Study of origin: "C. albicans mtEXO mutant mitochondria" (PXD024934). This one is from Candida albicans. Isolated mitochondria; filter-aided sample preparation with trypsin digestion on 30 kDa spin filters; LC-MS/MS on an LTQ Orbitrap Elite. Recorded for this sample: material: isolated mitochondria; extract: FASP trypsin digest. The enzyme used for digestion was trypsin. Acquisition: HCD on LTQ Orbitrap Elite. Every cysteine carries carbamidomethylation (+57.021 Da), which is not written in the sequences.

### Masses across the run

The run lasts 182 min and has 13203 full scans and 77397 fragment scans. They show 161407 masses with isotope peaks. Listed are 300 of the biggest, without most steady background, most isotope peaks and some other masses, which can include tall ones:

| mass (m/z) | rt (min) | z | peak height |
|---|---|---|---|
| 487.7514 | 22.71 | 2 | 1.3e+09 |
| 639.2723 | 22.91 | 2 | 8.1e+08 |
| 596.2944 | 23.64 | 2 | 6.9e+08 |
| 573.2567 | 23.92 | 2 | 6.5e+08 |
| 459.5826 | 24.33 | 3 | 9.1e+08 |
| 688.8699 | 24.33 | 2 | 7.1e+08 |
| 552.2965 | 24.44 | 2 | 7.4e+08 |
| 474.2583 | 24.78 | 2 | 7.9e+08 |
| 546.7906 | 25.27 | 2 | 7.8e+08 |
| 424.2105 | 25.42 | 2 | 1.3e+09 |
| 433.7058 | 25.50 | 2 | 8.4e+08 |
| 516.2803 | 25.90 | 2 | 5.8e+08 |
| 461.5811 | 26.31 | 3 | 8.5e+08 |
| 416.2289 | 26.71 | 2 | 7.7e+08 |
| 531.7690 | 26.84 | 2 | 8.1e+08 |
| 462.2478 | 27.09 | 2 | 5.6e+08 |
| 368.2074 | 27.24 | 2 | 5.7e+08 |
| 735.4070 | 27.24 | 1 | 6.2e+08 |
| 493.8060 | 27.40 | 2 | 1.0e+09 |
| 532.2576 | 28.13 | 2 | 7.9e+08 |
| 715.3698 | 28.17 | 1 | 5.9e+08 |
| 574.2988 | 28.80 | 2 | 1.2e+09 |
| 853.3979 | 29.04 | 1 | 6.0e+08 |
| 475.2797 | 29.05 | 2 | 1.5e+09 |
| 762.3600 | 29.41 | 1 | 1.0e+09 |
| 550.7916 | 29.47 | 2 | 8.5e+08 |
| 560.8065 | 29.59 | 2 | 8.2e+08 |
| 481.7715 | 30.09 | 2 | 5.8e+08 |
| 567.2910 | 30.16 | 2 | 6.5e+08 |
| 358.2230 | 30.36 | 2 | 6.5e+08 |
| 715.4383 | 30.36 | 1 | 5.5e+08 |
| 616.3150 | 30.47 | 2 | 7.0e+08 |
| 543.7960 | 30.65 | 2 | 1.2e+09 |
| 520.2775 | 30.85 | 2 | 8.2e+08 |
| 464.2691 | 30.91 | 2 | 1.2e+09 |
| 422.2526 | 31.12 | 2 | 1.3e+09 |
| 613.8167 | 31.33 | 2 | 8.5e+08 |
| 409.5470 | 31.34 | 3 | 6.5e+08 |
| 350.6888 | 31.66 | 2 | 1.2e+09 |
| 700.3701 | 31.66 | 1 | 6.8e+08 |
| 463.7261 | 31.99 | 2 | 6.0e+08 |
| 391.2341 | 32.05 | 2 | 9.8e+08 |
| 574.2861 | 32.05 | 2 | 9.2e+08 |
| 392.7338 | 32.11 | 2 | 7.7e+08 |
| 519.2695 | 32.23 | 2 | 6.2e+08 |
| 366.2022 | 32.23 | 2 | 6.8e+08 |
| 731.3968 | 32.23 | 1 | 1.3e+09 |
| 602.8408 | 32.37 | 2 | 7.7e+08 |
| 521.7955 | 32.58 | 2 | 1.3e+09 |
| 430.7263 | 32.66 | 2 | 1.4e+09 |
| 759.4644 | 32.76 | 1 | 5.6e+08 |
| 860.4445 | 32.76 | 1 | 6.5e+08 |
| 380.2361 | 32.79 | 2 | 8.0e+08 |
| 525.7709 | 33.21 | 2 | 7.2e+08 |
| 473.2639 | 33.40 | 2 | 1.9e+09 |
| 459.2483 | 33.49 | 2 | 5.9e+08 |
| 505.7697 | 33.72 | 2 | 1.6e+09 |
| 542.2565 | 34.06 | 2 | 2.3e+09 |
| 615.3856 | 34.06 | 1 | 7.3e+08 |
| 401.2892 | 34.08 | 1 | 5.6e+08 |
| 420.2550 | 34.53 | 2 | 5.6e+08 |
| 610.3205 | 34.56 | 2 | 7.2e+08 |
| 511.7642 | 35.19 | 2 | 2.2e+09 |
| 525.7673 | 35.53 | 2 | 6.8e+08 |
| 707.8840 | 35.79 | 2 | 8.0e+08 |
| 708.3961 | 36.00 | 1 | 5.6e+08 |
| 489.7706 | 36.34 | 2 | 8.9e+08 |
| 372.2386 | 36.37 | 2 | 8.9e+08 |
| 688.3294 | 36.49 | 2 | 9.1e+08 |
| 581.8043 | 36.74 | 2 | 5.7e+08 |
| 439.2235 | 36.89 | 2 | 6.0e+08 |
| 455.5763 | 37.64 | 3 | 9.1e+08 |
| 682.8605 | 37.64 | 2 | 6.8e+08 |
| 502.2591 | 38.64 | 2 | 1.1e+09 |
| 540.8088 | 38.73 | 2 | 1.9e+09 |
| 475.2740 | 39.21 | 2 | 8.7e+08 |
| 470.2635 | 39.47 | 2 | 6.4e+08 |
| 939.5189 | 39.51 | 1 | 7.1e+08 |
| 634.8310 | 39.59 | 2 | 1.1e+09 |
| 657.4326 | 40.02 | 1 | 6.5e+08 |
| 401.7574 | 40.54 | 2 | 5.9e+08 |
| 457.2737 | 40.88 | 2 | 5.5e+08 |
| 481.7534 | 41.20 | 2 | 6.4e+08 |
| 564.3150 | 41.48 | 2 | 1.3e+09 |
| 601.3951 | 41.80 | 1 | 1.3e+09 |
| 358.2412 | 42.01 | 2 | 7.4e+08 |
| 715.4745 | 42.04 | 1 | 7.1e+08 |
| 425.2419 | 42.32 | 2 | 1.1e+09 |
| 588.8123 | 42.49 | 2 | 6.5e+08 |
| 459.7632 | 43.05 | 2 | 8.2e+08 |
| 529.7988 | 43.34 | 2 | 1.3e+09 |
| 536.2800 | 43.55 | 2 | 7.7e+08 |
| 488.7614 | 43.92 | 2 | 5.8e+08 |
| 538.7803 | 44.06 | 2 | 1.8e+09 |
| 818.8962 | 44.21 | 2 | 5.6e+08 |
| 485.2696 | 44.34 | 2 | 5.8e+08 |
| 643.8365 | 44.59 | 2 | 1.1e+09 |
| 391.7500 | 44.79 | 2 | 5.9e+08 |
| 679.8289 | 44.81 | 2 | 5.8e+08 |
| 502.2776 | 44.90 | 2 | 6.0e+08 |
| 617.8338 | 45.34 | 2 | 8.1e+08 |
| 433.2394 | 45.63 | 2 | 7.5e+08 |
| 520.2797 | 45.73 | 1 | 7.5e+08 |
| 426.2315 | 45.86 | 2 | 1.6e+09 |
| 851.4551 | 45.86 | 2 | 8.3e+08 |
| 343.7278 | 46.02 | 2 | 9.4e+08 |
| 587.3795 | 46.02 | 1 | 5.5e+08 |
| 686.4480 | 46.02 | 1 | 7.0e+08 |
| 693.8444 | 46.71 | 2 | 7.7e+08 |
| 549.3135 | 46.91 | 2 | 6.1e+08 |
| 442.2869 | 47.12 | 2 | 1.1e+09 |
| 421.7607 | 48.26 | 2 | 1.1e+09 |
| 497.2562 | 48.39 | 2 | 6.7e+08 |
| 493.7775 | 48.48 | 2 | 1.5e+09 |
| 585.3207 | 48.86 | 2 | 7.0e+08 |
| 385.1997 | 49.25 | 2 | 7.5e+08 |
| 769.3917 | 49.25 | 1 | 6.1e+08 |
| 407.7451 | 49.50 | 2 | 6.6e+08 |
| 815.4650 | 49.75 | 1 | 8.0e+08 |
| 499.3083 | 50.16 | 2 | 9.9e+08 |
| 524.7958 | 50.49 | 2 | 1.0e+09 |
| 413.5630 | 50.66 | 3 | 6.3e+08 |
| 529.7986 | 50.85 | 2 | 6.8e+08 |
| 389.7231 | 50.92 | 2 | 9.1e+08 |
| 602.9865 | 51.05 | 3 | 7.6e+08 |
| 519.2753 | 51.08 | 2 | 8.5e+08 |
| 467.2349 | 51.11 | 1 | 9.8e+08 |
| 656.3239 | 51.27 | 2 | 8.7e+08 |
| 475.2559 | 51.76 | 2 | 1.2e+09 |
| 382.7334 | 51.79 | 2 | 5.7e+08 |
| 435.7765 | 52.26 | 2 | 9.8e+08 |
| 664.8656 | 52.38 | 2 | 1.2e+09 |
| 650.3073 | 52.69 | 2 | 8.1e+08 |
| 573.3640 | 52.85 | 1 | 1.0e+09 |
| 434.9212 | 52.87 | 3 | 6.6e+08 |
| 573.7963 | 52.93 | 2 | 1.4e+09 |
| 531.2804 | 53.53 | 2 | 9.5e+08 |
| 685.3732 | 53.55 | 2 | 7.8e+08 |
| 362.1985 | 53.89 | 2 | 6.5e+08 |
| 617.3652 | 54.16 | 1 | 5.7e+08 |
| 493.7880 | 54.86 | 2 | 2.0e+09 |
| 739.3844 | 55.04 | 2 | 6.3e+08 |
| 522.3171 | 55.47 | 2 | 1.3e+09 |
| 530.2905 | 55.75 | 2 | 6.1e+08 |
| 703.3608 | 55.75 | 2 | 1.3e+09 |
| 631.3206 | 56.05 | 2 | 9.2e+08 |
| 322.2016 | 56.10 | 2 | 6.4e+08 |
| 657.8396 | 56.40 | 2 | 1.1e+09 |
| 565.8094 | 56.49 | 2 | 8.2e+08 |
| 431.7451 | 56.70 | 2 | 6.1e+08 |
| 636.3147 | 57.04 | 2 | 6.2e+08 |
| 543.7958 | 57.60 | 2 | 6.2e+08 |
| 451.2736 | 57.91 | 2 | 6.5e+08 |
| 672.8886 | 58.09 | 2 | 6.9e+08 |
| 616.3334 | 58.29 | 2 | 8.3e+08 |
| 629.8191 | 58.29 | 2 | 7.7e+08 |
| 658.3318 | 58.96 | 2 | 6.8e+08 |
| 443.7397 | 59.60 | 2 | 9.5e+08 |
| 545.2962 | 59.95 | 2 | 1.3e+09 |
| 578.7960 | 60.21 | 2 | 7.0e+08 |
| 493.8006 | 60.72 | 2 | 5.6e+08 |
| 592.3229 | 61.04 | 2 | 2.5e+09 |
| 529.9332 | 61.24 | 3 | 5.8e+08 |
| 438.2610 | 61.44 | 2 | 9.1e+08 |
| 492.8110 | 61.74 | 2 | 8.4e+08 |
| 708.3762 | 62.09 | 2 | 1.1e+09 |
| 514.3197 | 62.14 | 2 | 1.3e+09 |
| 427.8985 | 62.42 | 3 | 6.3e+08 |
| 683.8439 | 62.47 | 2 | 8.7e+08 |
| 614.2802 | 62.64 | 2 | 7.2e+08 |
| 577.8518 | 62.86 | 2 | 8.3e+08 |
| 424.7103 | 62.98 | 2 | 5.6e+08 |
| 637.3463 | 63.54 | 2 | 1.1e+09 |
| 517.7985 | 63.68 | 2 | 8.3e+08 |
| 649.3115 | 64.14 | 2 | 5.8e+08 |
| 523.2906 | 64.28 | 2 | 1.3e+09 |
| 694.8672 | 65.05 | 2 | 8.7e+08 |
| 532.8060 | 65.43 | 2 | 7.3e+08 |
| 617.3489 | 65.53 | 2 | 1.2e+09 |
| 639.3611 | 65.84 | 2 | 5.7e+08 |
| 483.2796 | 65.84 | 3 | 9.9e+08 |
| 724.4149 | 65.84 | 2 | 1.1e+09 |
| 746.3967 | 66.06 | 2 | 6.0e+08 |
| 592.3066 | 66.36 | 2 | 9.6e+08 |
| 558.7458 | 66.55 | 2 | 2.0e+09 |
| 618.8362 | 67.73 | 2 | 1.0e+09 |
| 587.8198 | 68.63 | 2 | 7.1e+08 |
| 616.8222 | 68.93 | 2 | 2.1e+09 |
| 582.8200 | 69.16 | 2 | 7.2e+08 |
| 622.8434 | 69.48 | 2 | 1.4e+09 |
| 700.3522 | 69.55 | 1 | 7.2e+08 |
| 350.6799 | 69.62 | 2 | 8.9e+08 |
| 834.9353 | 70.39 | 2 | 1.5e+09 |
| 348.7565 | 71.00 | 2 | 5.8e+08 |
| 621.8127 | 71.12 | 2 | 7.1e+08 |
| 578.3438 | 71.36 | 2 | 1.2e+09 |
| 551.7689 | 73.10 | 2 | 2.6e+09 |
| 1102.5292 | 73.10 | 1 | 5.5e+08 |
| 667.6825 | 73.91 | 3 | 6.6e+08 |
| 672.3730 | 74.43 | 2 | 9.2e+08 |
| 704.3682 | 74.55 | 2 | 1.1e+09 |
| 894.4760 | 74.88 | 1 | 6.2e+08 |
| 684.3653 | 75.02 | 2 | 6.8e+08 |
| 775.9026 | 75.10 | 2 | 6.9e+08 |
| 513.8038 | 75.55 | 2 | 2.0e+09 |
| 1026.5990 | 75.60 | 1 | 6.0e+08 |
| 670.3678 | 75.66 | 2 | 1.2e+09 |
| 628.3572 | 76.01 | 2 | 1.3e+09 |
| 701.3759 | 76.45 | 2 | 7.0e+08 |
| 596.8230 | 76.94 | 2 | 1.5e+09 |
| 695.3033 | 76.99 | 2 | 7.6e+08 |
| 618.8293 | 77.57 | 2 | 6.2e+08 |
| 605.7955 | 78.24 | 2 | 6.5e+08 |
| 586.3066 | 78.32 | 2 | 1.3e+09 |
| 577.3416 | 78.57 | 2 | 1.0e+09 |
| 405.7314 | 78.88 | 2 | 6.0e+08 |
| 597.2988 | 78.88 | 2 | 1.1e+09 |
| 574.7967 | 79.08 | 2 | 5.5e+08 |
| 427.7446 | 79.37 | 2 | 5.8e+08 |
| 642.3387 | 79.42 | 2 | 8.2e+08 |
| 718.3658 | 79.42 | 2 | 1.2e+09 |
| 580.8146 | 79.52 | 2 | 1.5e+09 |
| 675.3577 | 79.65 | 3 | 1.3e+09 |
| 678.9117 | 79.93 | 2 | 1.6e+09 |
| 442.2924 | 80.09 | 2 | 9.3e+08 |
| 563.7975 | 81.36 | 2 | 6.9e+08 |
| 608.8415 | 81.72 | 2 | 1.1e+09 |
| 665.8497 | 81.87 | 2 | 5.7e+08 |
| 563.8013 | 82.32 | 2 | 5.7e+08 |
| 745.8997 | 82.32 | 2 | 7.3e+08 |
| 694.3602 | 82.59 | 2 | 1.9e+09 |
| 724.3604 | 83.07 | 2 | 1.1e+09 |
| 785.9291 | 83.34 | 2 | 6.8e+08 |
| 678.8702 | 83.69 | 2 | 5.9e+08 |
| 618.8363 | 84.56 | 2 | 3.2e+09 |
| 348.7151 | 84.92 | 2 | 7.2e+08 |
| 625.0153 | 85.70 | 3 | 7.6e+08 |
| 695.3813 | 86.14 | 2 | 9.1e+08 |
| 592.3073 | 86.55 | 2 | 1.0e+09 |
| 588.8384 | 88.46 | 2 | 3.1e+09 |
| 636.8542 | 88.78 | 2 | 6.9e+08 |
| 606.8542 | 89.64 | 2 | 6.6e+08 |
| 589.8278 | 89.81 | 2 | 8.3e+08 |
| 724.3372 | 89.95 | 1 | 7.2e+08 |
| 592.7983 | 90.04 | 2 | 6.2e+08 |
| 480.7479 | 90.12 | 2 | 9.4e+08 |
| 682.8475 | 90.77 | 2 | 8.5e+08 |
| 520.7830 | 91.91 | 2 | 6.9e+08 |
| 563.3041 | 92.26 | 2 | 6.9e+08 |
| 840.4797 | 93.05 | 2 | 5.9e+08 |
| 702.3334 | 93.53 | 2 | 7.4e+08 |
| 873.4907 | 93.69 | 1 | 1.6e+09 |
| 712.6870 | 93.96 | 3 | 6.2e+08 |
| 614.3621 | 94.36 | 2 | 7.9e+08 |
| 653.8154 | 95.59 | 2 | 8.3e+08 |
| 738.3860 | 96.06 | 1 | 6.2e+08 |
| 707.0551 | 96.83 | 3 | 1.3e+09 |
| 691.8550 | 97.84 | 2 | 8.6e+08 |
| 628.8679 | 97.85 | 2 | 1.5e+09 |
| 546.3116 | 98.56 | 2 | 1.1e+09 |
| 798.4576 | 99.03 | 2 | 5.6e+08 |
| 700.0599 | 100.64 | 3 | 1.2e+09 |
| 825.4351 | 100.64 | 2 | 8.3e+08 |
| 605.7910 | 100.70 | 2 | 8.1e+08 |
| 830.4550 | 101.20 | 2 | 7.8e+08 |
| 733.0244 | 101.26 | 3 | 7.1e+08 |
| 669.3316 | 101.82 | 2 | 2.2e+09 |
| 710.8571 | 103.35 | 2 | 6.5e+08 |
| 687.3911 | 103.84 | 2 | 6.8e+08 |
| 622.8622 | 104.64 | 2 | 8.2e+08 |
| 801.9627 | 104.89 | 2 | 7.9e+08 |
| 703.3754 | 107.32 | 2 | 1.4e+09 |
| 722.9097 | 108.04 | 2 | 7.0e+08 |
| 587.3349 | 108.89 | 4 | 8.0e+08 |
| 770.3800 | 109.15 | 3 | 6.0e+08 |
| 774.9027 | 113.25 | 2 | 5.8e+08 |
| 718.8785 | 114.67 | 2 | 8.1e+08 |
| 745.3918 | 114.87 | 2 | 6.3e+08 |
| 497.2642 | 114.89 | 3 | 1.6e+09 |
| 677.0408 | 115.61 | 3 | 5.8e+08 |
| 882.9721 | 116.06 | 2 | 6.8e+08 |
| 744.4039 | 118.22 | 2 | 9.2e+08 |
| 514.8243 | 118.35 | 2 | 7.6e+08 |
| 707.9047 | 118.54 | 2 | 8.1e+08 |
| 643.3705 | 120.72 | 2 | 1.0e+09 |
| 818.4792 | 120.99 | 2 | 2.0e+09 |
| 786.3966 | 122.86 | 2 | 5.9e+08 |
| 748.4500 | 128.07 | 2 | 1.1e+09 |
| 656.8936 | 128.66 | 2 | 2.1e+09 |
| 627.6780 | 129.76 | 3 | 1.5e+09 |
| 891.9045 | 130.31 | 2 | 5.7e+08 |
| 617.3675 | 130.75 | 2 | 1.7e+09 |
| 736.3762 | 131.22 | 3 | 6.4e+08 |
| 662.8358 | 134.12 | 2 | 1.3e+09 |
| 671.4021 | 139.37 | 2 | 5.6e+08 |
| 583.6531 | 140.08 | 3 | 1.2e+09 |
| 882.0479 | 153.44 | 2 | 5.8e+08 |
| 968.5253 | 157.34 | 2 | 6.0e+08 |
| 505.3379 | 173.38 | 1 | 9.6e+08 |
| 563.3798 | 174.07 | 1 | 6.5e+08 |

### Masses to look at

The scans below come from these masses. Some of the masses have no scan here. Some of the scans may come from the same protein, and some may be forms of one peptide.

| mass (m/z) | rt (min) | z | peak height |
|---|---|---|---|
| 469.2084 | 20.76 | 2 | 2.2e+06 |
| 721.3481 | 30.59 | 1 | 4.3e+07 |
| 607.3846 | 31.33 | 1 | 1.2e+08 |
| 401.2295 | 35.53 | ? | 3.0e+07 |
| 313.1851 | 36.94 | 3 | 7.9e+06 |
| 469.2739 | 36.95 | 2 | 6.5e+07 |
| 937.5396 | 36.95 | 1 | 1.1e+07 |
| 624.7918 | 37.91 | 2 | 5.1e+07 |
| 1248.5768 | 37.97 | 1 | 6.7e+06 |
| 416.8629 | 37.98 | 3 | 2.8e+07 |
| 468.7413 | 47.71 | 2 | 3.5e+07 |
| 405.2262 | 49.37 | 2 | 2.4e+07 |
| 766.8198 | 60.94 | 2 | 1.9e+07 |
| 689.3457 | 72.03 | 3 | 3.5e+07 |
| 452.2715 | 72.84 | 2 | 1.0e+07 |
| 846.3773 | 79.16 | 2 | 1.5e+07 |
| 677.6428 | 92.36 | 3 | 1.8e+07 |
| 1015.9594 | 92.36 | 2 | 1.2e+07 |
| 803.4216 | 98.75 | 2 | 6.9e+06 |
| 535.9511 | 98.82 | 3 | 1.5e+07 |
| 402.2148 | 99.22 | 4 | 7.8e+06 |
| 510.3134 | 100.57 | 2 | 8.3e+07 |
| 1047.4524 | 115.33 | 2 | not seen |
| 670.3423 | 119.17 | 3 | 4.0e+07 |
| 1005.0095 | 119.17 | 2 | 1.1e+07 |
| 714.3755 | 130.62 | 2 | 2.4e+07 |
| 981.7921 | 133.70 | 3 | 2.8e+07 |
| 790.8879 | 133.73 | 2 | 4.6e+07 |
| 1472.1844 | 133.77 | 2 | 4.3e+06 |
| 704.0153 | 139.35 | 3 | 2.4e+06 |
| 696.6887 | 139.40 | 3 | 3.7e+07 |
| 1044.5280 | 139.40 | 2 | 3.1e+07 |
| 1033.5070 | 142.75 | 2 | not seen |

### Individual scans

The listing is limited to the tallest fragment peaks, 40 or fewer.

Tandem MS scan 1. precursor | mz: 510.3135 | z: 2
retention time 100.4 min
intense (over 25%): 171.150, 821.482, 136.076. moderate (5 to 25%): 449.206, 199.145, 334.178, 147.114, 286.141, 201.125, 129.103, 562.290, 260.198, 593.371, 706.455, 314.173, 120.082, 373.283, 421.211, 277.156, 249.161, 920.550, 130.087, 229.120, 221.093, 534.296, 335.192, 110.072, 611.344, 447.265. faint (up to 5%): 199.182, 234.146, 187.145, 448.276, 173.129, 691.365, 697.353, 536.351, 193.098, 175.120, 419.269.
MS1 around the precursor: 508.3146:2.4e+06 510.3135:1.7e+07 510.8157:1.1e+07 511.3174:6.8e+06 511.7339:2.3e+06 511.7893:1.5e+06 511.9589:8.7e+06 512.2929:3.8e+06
Matches:
- VVDIGYLIK, 0.99
Labelled peaks:
a2: 171.15
y7: 821.48
immonium Y: 136.08
int. DIGY: 449.21
b2: 199.15
int. IGY: 334.18
y1: 147.11
int. DIG: 286.14
int. DI-CO: 201.13
y1-H2O: 129.10
y2: 260.20
y5: 593.37
y6: 706.46
b3: 314.17
y3: 373.28
int. YL: 277.16
int. YL-CO: 249.16
y8: 920.55
y1-NH3: 130.09
int. DI: 229.12
int. GY: 221.09
int. IGYL: 447.27
y4: 536.35
int. GY-CO: 193.10

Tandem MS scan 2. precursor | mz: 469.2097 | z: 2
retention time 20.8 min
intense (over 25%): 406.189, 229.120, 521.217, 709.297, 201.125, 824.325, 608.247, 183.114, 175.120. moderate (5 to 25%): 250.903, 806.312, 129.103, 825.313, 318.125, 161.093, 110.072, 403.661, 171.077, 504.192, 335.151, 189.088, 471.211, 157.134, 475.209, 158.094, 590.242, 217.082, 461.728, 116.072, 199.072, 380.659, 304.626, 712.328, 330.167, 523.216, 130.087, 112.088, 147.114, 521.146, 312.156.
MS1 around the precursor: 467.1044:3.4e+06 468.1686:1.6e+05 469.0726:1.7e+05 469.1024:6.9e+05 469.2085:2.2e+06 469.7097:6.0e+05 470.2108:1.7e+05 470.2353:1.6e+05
Matches:
- LDTSN(+0.98)ACR, 0.99
Labelled peaks:
y3: 406.19
b2: 229.12
y4: 521.22
y6: 709.30
a2: 201.13
y7: 824.33
y5: 608.25
y1: 175.12
y7-H2O: 806.31
y2-NH3: 318.13
int. TS-CO: 161.09
y7-H2O++: 403.66
int. TS-H2O: 171.08
y4-NH3: 504.19
y2: 335.15
int. TS: 189.09
y1-NH3: 158.09
y5-H2O: 590.24
int. DT: 217.08
int. DT-H2O: 199.07
y5++: 304.63
b3: 330.17
immonium R-NH3: 112.09
b3-H2O: 312.16

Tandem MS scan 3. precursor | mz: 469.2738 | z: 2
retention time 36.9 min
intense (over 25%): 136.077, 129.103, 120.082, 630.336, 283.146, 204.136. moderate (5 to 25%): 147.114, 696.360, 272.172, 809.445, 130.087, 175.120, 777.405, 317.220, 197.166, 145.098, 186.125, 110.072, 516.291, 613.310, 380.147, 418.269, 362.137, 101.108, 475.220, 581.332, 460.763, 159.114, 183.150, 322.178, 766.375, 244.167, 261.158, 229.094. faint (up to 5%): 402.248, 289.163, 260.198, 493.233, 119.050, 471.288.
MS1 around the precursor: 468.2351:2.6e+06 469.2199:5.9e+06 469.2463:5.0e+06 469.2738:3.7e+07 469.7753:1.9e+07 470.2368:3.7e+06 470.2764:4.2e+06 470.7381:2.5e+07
Matches:
- KLDYTLGK, 0.99
Labelled peaks:
immonium Y: 136.08
y1-H2O: 129.10
y2: 204.14
y1: 147.11
y6: 696.36
y7: 809.45
y1-NH3: 130.09
y3: 317.22
y2-H2O: 186.13
int. DYT: 380.15
y4: 418.27
int. DYT-H2O: 362.14
a1: 101.11
y5: 581.33
p-NH3++: 460.76
int. LDYT: 493.23

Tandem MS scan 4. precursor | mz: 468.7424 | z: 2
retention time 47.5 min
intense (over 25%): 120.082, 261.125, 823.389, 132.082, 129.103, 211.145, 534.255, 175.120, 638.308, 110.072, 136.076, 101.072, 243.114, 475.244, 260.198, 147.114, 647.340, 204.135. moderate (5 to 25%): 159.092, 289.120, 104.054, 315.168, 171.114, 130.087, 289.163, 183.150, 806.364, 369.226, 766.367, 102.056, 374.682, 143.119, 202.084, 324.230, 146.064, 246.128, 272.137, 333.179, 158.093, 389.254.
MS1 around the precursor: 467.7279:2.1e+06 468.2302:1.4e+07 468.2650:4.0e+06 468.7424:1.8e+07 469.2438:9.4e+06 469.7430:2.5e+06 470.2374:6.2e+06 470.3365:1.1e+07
Matches:
- LGQYWNR, 0.99
Labelled peaks:
y6: 823.39
y1: 175.12
y4: 638.31
immonium Y: 136.08
immonium Q: 101.07
y3: 475.24
immonium W: 159.09
b2: 171.11
y2: 289.16
y6-NH3: 806.36
y5: 766.37
a2: 143.12
y2-NH3: 272.14
y1-NH3: 158.09

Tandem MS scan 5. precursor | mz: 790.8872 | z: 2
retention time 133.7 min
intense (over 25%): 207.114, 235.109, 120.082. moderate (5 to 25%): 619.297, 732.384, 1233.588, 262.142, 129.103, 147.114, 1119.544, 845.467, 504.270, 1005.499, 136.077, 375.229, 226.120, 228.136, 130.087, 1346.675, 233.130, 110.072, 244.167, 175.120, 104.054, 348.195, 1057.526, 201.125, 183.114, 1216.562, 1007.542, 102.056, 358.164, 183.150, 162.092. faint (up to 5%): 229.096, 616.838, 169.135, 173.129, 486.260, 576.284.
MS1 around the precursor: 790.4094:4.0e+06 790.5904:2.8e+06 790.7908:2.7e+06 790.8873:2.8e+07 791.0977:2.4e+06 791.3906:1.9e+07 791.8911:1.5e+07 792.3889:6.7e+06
Matches:
- SFLNNCLLDELDK, 0.99
Labelled peaks:
a2: 207.11
b2: 235.11
immonium F: 120.08
y5: 619.30
y6: 732.38
y10: 1233.59
y2: 262.14
y1-H2O: 129.10
y1: 147.11
y9: 1119.54
y7: 845.47
y4: 504.27
y8: 1005.50
y3: 375.23
int. LN: 228.14
y1-NH3: 130.09
y11: 1346.68
b3: 348.20
y10-NH3: 1216.56
immonium E: 102.06
int. LDE: 358.16
int. NN: 229.10
y4-H2O: 486.26
b5: 576.28

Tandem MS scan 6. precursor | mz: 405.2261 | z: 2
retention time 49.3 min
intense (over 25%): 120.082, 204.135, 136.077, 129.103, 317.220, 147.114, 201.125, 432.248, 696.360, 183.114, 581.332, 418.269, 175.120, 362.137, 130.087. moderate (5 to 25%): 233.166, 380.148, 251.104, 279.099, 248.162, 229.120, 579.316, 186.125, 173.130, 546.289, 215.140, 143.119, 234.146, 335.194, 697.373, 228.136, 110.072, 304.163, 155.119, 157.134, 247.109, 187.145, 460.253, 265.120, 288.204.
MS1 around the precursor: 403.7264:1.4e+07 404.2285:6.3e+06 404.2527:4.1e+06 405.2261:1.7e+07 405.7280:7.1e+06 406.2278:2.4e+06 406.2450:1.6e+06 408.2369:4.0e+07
Compared with scan 3, this peptide measures about 128.10 Da lighter. Shared peaks include scan 3's y1, y2, y3, y4, y5 and y6.
Matches:
- LDYTLGK, 0.99
Labelled peaks:
y2: 204.14
immonium Y: 136.08
y1-H2O: 129.10
y3: 317.22
y1: 147.11
a2: 201.13
y6: 696.36
y5: 581.33
y4: 418.27
int. DYT-H2O: 362.14
y1-NH3: 130.09
int. DYT: 380.15
b2: 229.12
y2-H2O: 186.13

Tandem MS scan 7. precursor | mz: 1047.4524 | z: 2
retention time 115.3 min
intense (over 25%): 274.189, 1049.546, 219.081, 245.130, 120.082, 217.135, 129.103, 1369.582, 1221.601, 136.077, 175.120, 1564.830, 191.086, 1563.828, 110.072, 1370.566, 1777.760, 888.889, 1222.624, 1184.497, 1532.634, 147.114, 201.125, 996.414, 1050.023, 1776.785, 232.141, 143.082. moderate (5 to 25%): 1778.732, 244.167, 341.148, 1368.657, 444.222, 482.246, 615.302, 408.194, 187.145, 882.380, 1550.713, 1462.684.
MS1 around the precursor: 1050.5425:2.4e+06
Matches:
- SMVPFYGQGMNCGFEDVR, 0.99
Labelled peaks:
y2: 274.19
b2: 219.08
immonium F: 120.08
y12: 1369.58
immonium Y: 136.08
y1: 175.12
a2: 191.09
y15++: 888.89
y10: 1184.50
y13: 1532.63
y8: 996.41
y15: 1776.79
int. PFY: 408.19
y7: 882.38

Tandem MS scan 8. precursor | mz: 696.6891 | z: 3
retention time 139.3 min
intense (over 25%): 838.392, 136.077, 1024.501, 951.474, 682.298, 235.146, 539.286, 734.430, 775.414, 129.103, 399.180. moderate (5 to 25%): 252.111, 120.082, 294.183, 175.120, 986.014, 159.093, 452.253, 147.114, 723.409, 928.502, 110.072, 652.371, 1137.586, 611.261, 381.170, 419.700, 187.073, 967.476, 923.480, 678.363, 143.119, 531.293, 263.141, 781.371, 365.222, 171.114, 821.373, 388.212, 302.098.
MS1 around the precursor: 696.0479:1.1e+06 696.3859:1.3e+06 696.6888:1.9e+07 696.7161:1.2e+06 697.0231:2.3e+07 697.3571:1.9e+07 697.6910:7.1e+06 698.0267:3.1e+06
Matches:
- HNFPDAVGLIGEDALSSAFK, 0.99
Labelled peaks:
b8: 838.39
y10: 1024.50
b9: 951.47
b6: 682.30
y5: 539.29
y1-H2O: 129.10
b3: 399.18
b2: 252.11
immonium F: 120.08
y2: 294.18
y4: 452.25
y1: 147.11
y7: 723.41
immonium H: 110.07
y6: 652.37
y11: 1137.59
b5: 611.26
b3-H2O: 381.17
b8++: 419.70
int. DA: 187.07
y9: 967.48
a9: 923.48
int. AV-CO: 143.12
b7: 781.37
y3: 365.22
int. AV: 171.11
int. GED: 302.10

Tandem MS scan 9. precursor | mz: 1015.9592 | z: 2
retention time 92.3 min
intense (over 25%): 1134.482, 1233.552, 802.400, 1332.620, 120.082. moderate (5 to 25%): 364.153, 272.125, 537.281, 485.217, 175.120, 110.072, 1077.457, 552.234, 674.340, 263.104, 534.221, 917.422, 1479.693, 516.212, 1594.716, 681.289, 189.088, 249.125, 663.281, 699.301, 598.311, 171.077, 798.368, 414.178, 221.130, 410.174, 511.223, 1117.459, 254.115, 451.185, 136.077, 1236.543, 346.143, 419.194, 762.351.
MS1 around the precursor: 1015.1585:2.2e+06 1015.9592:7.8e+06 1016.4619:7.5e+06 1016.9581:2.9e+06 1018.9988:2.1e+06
Matches:
- TSTFDFVVGCDGAHSQFR, 0.99
Labelled peaks:
y10: 1134.48
y11: 1233.55
y7: 802.40
y12: 1332.62
immonium F: 120.08
int. TFD: 364.15
b3-H2O: 272.13
y4: 537.28
y1: 175.12
immonium H: 110.07
y9: 1077.46
b5: 552.23
y5: 674.34
int. FD: 263.10
b5-H2O: 534.22
y8: 917.42
y13: 1479.69
y14: 1594.72
b6-H2O: 681.29
b2: 189.09
int. TF: 249.13
b6: 699.30
b2-H2O: 171.08
b7: 798.37
int. TF-CO: 221.13
int. FDF: 410.17
int. TFDF: 511.22
y10-NH3: 1117.46
int. STFD: 451.19
int. TFD-H2O: 346.14
b4-H2O: 419.19

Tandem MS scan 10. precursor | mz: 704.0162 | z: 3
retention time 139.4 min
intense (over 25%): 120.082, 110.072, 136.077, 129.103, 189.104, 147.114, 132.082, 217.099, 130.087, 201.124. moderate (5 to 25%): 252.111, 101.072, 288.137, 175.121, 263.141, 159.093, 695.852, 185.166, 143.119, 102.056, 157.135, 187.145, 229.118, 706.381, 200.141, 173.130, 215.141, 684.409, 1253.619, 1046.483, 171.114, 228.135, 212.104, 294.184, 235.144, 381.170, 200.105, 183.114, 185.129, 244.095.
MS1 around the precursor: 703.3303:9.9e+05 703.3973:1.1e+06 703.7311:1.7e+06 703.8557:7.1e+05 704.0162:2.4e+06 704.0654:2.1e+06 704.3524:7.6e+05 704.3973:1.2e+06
Matches:
- HNFPDAVGLIGEDALSSAFK + a sodium ion in place of a proton (+21.982 Da) (site open), 0.40
- something unlisted, 0.60
Labelled peaks:
immonium F: 120.08
immonium H: 110.07
y1-H2O: 129.10
y1: 147.11
y1-NH3: 130.09
b2: 252.11
y7-NH3: 706.38
y10: 1046.48
int. AVG: 228.14
y2: 294.18
b3-H2O: 381.17
y3++: 183.11

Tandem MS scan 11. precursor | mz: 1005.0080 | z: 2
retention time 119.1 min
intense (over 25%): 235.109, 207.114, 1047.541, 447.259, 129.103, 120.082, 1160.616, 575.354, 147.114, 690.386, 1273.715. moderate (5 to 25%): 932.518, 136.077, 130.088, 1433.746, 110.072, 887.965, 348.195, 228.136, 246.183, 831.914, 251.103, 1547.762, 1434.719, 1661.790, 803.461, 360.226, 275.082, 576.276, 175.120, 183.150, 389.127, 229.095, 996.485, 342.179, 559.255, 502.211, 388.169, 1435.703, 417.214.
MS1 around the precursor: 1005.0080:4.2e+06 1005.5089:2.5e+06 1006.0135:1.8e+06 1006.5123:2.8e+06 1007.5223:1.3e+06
Against scan 5, this peptide measures about 428.24 Da heavier. Shared peaks include that scan's b2, b3, b5 and y1. Moved by the same mass: scan 5's y2 to 690.39 (y6 here), y3 to 803.46 (y7 here), y4 to 932.52 (y8 here), y5 to 1047.54 (y9 here), y6 to 1160.62 (y10 here).
Matches:
- SFLNNCLLDELDKSNVK, 0.99
Labelled peaks:
b2: 235.11
a2: 207.11
y9: 1047.54
y4: 447.26
y1-H2O: 129.10
immonium F: 120.08
y10: 1160.62
y5: 575.35
y1: 147.11
y6: 690.39
y11: 1273.72
y8: 932.52
y1-NH3: 130.09
y12: 1433.75
y15++: 887.97
b3: 348.20
int. LN: 228.14
y2: 246.18
y13: 1547.76
y14: 1661.79
y7: 803.46
y3: 360.23
int. NC: 275.08
b5: 576.28
int. NNC: 389.13
int. NN: 229.10
p-NH3++: 996.49
int. LNN: 342.18
b5-NH3: 559.26
int. LNNC: 502.21
int. NCL: 388.17

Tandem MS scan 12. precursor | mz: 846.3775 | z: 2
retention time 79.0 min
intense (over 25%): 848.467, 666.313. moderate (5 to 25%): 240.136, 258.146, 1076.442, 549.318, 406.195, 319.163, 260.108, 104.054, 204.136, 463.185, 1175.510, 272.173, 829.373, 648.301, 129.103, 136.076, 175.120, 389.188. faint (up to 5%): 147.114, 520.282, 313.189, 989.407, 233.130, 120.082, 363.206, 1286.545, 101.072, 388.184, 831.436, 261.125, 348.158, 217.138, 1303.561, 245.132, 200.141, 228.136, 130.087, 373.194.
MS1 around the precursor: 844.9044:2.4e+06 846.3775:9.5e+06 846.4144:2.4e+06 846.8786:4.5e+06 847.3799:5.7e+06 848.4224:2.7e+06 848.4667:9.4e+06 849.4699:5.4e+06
Matches:
- GSLMQVSCYPYSN(+0.98)GK, 0.99
Labelled peaks:
y6: 666.31
b3-H2O: 240.14
b3: 258.15
y9: 1076.44
y4: 406.20
y3: 319.16
int. MQ: 260.11
immonium M: 104.05
y2: 204.14
int. PYSN(+0.98): 463.19
y10: 1175.51
y7: 829.37
y6-H2O: 648.30
y1-H2O: 129.10
immonium Y: 136.08
b4: 389.19
y1: 147.11
y8: 989.41
int. YP-CO: 233.13
immonium Q: 101.07
y4-H2O: 388.18
int. YP: 261.13
int. PYS: 348.16
int. LM-CO: 217.14
y11: 1303.56
int. LM: 245.13
int. QV-CO: 200.14
int. QV: 228.14
y1-NH3: 130.09
int. LMQ: 373.19

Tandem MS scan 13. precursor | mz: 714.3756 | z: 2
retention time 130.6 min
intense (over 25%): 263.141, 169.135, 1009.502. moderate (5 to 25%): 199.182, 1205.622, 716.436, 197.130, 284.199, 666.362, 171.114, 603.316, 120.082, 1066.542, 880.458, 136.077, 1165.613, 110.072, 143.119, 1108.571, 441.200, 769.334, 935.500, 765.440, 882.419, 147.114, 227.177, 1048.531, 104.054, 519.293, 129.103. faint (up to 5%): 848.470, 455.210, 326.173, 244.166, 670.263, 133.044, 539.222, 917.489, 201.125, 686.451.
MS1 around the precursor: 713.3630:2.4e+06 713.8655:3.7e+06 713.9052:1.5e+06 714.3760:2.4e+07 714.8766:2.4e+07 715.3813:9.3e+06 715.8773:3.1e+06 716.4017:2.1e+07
Matches:
- GIILGDAAHSMVPF, 0.90
Labelled peaks:
y2: 263.14
int. VP-CO: 169.14
int. II-CO: 199.18
int. VP: 197.13
b3: 284.20
b2: 171.11
immonium F: 120.08
b11: 1066.54
b12: 1165.61
immonium H: 110.07
a2: 143.12
b10: 935.50
int. II: 227.18
b11-H2O: 1048.53
immonium M: 104.05
b9: 848.47
int. HSMV: 455.21
b10-H2O: 917.49

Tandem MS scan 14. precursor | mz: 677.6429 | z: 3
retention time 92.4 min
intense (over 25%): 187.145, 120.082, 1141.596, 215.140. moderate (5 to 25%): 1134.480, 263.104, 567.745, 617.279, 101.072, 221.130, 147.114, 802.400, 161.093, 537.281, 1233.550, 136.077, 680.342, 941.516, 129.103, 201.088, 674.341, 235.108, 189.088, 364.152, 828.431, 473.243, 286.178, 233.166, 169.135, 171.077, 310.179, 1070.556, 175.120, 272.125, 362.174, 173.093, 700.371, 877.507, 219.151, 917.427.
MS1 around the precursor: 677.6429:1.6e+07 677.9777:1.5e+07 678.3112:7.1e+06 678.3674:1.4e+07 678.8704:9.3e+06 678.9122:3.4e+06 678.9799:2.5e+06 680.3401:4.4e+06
The same neutral mass as scan 9, at another charge and at about the same time. The peaks in common include that scan's b2, y1, y4, y5, y7, y8, y10 and y11.
Matches:
- TSTFDFVVGCDGAHSQFR, 0.90
Labelled peaks:
immonium F: 120.08
y10: 1134.48
y10++: 567.75
y11++: 617.28
immonium Q: 101.07
y7: 802.40
a2: 161.09
y4: 537.28
y11: 1233.55
y5: 674.34
b2: 189.09
int. TFD: 364.15
b2-H2O: 171.08
y1: 175.12
b3-H2O: 272.13
int. DFV: 362.17
y8: 917.43
Probable co-eluting peptide: TIAELQNLYYK/2 at m/z 678.37, with y1 147.11, b2 215.14, b3 286.18, y2 310.18, y3 473.24, y5 700.37, y6 828.43, y7 941.52, y8 1070.56, y9 1141.60

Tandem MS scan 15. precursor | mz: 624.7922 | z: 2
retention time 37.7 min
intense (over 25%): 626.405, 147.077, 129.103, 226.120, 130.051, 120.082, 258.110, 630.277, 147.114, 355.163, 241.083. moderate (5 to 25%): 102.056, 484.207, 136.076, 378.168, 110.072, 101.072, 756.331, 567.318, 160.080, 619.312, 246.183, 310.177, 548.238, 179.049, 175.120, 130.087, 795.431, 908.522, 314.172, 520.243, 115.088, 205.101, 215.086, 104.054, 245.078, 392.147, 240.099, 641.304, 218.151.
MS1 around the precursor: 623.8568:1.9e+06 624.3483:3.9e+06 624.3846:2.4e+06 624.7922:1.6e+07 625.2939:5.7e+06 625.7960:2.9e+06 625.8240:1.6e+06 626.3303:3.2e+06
Matches:
- MTFIDGHNDAK, 0.90
Labelled peaks:
y1-H2O: 129.10
immonium F: 120.08
y1: 147.11
immonium H: 110.07
y7: 756.33
y1-NH3: 130.09
a2: 205.10
b2-H2O: 215.09
immonium M: 104.05
y6: 641.30
y2: 218.15

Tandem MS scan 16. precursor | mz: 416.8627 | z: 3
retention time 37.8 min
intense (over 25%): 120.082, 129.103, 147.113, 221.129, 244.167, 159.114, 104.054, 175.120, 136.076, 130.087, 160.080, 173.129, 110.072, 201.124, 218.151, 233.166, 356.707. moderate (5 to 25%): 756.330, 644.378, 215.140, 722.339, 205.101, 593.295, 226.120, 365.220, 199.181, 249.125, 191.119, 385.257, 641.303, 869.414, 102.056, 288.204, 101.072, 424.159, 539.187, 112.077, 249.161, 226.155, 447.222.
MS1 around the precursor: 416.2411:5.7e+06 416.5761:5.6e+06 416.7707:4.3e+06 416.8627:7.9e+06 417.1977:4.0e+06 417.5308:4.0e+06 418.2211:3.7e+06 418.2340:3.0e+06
Same neutral mass as scan 15, in a different charge state and at about the same time. The peaks in common include that scan's y1, y2, y6 and y7.
Matches:
- MTFIDGHNDAK, 0.99
Labelled peaks:
immonium F: 120.08
y1-H2O: 129.10
y1: 147.11
immonium M: 104.05
y1-NH3: 130.09
immonium H: 110.07
y2-NH3: 201.12
y2: 218.15
y7: 756.33
a2: 205.10
y6: 641.30
y8: 869.41
int. DGHN: 424.16
y4: 447.22

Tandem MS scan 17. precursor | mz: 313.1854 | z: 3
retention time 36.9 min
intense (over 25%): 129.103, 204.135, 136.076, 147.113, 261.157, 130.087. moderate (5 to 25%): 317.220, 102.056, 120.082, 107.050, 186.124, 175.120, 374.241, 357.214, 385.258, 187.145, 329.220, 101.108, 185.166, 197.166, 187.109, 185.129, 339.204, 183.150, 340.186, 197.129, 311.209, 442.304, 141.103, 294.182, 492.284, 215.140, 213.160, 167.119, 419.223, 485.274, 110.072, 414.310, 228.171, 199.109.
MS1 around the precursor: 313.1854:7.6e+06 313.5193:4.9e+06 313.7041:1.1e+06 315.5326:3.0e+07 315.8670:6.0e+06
The same neutral mass as scan 3, at another charge and at about the same time. Recurring here: scan 3's y1, y2 and y3.
Matches:
- KLDYTLGK, 0.98
Labelled peaks:
y1-H2O: 129.10
y2: 204.14
immonium Y: 136.08
y1: 147.11
y1-NH3: 130.09
y3: 317.22
y2-H2O: 186.12
b3: 357.21
int. TL-CO: 187.15
a3: 329.22
a1: 101.11
y2-NH3: 187.11
b3-H2O: 339.20
b3-NH3: 340.19
int. TL-H2O: 197.13
int. TL: 215.14

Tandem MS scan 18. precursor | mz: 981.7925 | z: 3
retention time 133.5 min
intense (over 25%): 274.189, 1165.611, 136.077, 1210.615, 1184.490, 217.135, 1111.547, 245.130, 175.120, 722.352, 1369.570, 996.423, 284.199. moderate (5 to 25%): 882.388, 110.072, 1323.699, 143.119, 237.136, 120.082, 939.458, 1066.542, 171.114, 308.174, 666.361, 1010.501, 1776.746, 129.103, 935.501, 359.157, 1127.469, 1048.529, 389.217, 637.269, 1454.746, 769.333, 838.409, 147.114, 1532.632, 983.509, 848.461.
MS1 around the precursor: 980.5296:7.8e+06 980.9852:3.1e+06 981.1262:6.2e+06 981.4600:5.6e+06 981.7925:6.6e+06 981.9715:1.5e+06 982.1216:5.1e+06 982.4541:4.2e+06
Matches:
- GIILGDAAHSMVPFYGQGMNCGFEDVR picked at isotope +2, 0.99
Labelled peaks:
y2: 274.19
b12: 1165.61
immonium Y: 136.08
y10: 1184.49
int. PF-CO: 217.14
int. PF: 245.13
y1: 175.12
y6: 722.35
y12: 1369.57
y8: 996.42
b3: 284.20
y7: 882.39
immonium H: 110.07
a2: 143.12
immonium F: 120.08
b11: 1066.54
b2: 171.11
y15: 1776.75
b10: 935.50
y9: 1127.47
b11-H2O: 1048.53
y3: 389.22
y13: 1532.63
b9: 848.46

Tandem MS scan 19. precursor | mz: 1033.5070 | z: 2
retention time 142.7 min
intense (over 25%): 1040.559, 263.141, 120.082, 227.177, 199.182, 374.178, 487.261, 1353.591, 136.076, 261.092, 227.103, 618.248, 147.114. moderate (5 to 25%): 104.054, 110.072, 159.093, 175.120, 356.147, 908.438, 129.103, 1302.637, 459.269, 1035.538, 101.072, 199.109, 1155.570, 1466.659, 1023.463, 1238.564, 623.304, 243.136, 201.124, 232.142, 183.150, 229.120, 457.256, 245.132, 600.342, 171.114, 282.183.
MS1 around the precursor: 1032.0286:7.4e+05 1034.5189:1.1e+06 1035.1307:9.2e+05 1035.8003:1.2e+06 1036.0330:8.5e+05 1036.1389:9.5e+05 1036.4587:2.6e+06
Matches:
- ILMELIDTNN(+0.98)GDIEEAFK, 0.98
Labelled peaks:
immonium F: 120.08
b2: 227.18
a2: 199.18
int. LME: 374.18
b4: 487.26
y12: 1353.59
y1: 147.11
immonium M: 104.05
y8: 908.44
y1-H2O: 129.10
a4: 459.27
y13: 1466.66
y9: 1023.46
y11: 1238.56
y5: 623.30
b5: 600.34

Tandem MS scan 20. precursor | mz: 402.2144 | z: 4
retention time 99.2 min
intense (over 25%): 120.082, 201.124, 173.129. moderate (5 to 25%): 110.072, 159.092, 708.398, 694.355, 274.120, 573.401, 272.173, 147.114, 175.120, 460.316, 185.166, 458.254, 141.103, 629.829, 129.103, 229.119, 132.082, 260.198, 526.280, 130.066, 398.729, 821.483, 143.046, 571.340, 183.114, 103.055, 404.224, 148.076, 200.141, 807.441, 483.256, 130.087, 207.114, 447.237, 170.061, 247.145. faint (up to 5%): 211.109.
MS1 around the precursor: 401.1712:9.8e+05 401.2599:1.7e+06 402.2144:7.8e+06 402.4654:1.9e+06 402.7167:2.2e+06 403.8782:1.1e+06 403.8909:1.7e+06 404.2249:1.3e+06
Matches:
- FSIDANHLHIWPR, 0.99
Labelled peaks:
immonium F: 120.08
int. SI: 201.12
int. SI-CO: 173.13
immonium H: 110.07
immonium W: 159.09
y5: 708.40
y2: 272.17
y1: 175.12
y3: 458.25
y10++: 629.83
int. ID: 229.12
y6: 821.48
y4: 571.34
int. SI-H2O: 183.11
a2: 207.11

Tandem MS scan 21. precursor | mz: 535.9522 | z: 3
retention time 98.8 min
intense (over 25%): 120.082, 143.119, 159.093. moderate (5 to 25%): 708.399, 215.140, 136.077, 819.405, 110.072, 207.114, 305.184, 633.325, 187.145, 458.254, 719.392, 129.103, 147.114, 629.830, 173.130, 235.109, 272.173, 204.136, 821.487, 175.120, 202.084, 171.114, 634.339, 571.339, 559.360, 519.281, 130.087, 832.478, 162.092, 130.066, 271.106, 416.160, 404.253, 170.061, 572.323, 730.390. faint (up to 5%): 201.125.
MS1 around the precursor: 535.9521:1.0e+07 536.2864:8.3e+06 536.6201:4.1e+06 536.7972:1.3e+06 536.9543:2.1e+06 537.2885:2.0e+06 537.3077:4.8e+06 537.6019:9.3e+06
The same neutral mass as scan 20, in a different charge state and at about the same time. Recurring here: that scan's y1, y2, y3, y4, y5, y6 and y10++.
Matches:
- FSIDANHLHIWPR, 0.99
Labelled peaks:
immonium F: 120.08
immonium W: 159.09
y5: 708.40
immonium H: 110.07
a2: 207.11
y3: 458.25
y10++: 629.83
int. SI-CO: 173.13
b2: 235.11
y2: 272.17
y6: 821.49
y1: 175.12
y4: 571.34
int. SI: 201.13

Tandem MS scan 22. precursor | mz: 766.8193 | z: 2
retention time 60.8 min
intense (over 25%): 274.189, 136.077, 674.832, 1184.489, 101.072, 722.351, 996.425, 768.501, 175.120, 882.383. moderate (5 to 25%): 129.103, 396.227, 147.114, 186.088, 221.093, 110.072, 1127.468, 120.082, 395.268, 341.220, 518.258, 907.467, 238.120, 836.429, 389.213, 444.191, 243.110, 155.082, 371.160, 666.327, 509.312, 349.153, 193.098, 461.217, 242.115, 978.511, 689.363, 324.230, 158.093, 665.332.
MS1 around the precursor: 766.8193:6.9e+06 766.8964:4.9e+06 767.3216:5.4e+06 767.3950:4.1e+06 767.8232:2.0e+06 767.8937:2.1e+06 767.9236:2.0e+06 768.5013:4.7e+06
Against scan 7, the neutral mass is about 561.27 Da lighter. Recurring here: scan 7's y1, y2, y7, y8 and y10.
Matches:
- YGQGMNCGFEDVR, 0.99
Labelled peaks:
y2: 274.19
immonium Y: 136.08
y10: 1184.49
immonium Q: 101.07
y6: 722.35
y8: 996.43
y1: 175.12
y7: 882.38
int. GQ: 186.09
b2: 221.09
y9: 1127.47
immonium F: 120.08
y4: 518.26
y3: 389.21
int. GQG: 243.11
b3: 349.15
a2: 193.10
y1-NH3: 158.09
y5: 665.33

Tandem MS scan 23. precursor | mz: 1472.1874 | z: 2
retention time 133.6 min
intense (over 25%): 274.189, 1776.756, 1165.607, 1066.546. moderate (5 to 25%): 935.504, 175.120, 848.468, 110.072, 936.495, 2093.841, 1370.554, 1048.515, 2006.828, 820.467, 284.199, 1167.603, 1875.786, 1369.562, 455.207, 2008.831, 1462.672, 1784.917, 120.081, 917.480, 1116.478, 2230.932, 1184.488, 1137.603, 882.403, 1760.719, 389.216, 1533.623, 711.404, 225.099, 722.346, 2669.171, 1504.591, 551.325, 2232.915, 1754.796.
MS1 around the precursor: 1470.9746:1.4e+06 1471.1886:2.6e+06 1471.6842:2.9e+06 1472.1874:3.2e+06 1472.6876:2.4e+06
Matches:
- GIILGDAAHSMVPFYGQGMNCGFEDVR picked at isotope +2, 0.85
- something unlisted, 0.15
Labelled peaks:
y2: 274.19
y15: 1776.76
b12: 1165.61
b11: 1066.55
b10: 935.50
y1: 175.12
b9: 848.47
immonium H: 110.07
y12 M+1: 1370.55
b11-H2O: 1048.52
a9: 820.47
b3: 284.20
y12: 1369.56
int. HSMV: 455.21
p-NH3++: 1462.67
immonium F: 120.08
b10-H2O: 917.48
y19: 2230.93
y10: 1184.49
y3: 389.22
b8: 711.40
int. HS: 225.10
y6: 722.35
b6-H2O: 551.33

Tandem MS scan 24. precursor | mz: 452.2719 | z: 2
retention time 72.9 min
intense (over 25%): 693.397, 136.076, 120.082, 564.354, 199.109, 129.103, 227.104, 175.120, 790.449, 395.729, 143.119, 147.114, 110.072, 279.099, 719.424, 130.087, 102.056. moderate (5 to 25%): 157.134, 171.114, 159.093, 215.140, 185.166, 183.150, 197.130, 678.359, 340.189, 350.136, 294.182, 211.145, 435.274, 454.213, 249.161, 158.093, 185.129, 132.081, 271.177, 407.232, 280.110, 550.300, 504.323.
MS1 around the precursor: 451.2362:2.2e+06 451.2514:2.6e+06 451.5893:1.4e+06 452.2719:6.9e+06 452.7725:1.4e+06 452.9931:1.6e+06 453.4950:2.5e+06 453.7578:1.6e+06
Matches:
- IPEIYIR, 0.95
Labelled peaks:
y5: 693.40
immonium Y: 136.08
y4: 564.35
int. PE-CO: 199.11
int. PE: 227.10
y1: 175.12
y6: 790.45
y6++: 395.73
immonium E: 102.06
a2: 183.15
b3: 340.19
b2: 211.15
y1-NH3: 158.09
y2-NH3: 271.18

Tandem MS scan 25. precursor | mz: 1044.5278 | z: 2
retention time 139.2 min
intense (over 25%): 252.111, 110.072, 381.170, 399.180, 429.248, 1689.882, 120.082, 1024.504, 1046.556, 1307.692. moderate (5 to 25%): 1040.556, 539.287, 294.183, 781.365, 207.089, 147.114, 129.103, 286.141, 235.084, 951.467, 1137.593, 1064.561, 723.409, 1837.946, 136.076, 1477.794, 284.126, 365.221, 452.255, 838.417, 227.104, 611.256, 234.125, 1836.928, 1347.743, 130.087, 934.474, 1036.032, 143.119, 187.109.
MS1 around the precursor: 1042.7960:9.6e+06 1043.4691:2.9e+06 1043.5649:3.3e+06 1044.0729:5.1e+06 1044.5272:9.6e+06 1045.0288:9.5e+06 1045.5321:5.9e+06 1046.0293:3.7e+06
The same neutral mass as scan 8, in a different charge state and at about the same time. Shared peaks include that scan's y1, y2, y3, y4, y5, y7, y10 and y11.
Matches:
- HNFPDAVGLIGEDALSSAFK, 0.99
Labelled peaks:
b2: 252.11
immonium H: 110.07
b3-H2O: 381.17
b3: 399.18
y17: 1689.88
immonium F: 120.08
y10: 1024.50
b10-H2O: 1046.56
y13: 1307.69
y5: 539.29
y2: 294.18
b7: 781.37
y1: 147.11
y1-H2O: 129.10
int. DAV: 286.14
b2-NH3: 235.08
b9: 951.47
y11: 1137.59
b10: 1064.56
y7: 723.41
y18 M+1: 1837.95
y15: 1477.79
int. PDA: 284.13
y3: 365.22
y4: 452.26
b5: 611.26
y18: 1836.93
y1-NH3: 130.09

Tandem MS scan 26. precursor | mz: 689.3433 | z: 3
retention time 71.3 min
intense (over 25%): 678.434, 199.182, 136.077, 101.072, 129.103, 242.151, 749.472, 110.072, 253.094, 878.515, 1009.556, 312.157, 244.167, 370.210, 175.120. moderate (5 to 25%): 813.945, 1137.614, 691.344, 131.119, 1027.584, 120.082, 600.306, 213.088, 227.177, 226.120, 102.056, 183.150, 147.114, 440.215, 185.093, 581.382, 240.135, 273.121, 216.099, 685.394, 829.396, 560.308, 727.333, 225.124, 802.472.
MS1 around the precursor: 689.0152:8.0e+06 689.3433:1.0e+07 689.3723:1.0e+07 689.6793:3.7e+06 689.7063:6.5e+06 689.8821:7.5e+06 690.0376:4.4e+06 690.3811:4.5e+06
Matches:
- ILMELIDTNN(+0.98)GDIEEAFK, 0.25
- EISEVKSEETMMETVVPK, 0.10
- ILMELIDTN(+0.98)NGDIEEAFK, 0.10
- something unlisted, 0.55
Labelled peaks, assuming the first:
a2: 199.18
y1-H2O: 129.10
y5++: 312.16
immonium F: 120.08
b2: 227.18
immonium E: 102.06
y1: 147.11

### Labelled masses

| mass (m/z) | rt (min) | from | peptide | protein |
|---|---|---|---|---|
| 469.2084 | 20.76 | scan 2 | LDTSN(+0.98)ACR | BNA4 |
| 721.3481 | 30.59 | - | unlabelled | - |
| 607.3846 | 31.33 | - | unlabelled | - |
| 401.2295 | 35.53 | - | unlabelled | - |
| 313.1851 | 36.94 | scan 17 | KLDYTLGK | BNA4 |
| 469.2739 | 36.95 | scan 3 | KLDYTLGK | BNA4 |
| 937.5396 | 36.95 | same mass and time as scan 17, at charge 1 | KLDYTLGK | BNA4 |
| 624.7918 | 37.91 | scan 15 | MTFIDGHNDAK | BNA4 |
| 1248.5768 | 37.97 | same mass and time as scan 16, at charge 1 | MTFIDGHNDAK | BNA4 |
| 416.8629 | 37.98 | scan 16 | MTFIDGHNDAK | BNA4 |
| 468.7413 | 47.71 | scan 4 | LGQYWNR | BNA4 |
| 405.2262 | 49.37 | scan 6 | LDYTLGK | BNA4 |
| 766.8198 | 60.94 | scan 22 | YGQGMNCGFEDVR | BNA4 |
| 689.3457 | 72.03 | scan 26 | ILMELIDTNN(+0.98)GDIEEAFK (only a guess) | BNA4, if the peptide is right |
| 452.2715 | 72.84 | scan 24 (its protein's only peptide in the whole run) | IPEIYIR | LSM4 (rests on one peptide) |
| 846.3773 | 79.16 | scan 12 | GSLMQVSCYPYSN(+0.98)GK | BNA4 |
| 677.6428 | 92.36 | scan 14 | TSTFDFVVGCDGAHSQFR | BNA4 |
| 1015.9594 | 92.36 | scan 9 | TSTFDFVVGCDGAHSQFR | BNA4 |
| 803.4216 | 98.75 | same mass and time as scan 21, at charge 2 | FSIDANHLHIWPR | BNA4 |
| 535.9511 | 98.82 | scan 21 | FSIDANHLHIWPR | BNA4 |
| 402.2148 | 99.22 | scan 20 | FSIDANHLHIWPR | BNA4 |
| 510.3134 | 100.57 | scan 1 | VVDIGYLIK | BNA4 |
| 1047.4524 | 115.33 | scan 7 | SMVPFYGQGMNCGFEDVR | BNA4 |
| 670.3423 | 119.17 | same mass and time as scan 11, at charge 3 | SFLNNCLLDELDKSNVK | BNA4 |
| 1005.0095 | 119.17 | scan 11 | SFLNNCLLDELDKSNVK | BNA4 |
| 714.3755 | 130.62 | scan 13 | GIILGDAAHSMVPF | BNA4 |
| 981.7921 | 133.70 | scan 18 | GIILGDAAHSMVPFYGQGMNCGFEDVR picked at isotope +2 | BNA4 |
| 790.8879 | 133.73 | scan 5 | SFLNNCLLDELDK | BNA4 |
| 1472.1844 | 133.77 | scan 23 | GIILGDAAHSMVPFYGQGMNCGFEDVR picked at isotope +2 | BNA4 |
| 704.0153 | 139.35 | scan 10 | HNFPDAVGLIGEDALSSAFK plus a sodium ion in place of a proton (+21.982 Da), site not determined (only a guess) | BNA4, if the peptide is right |
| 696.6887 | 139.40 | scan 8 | HNFPDAVGLIGEDALSSAFK | BNA4 |
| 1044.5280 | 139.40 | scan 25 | HNFPDAVGLIGEDALSSAFK | BNA4 |
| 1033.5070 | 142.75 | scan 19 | ILMELIDTNN(+0.98)GDIEEAFK | BNA4 |

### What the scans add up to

- Scans 1, 2, 3, 4, 5, 6, 7, 8, 9, 11, 12, 13, 14, 15, 16, 17, 18, 19, 20, 21, 22, 23 and 25: 17 peptides of Kynurenine 3-monooxygenase (BNA4, Q5A7M3). These scans cover residues 116-132, 142-178, 213-225, 266-285, 290-349, 377-385, 387-394 and 448-454 of its 456 residues. Scans 10 and 26 may belong here too.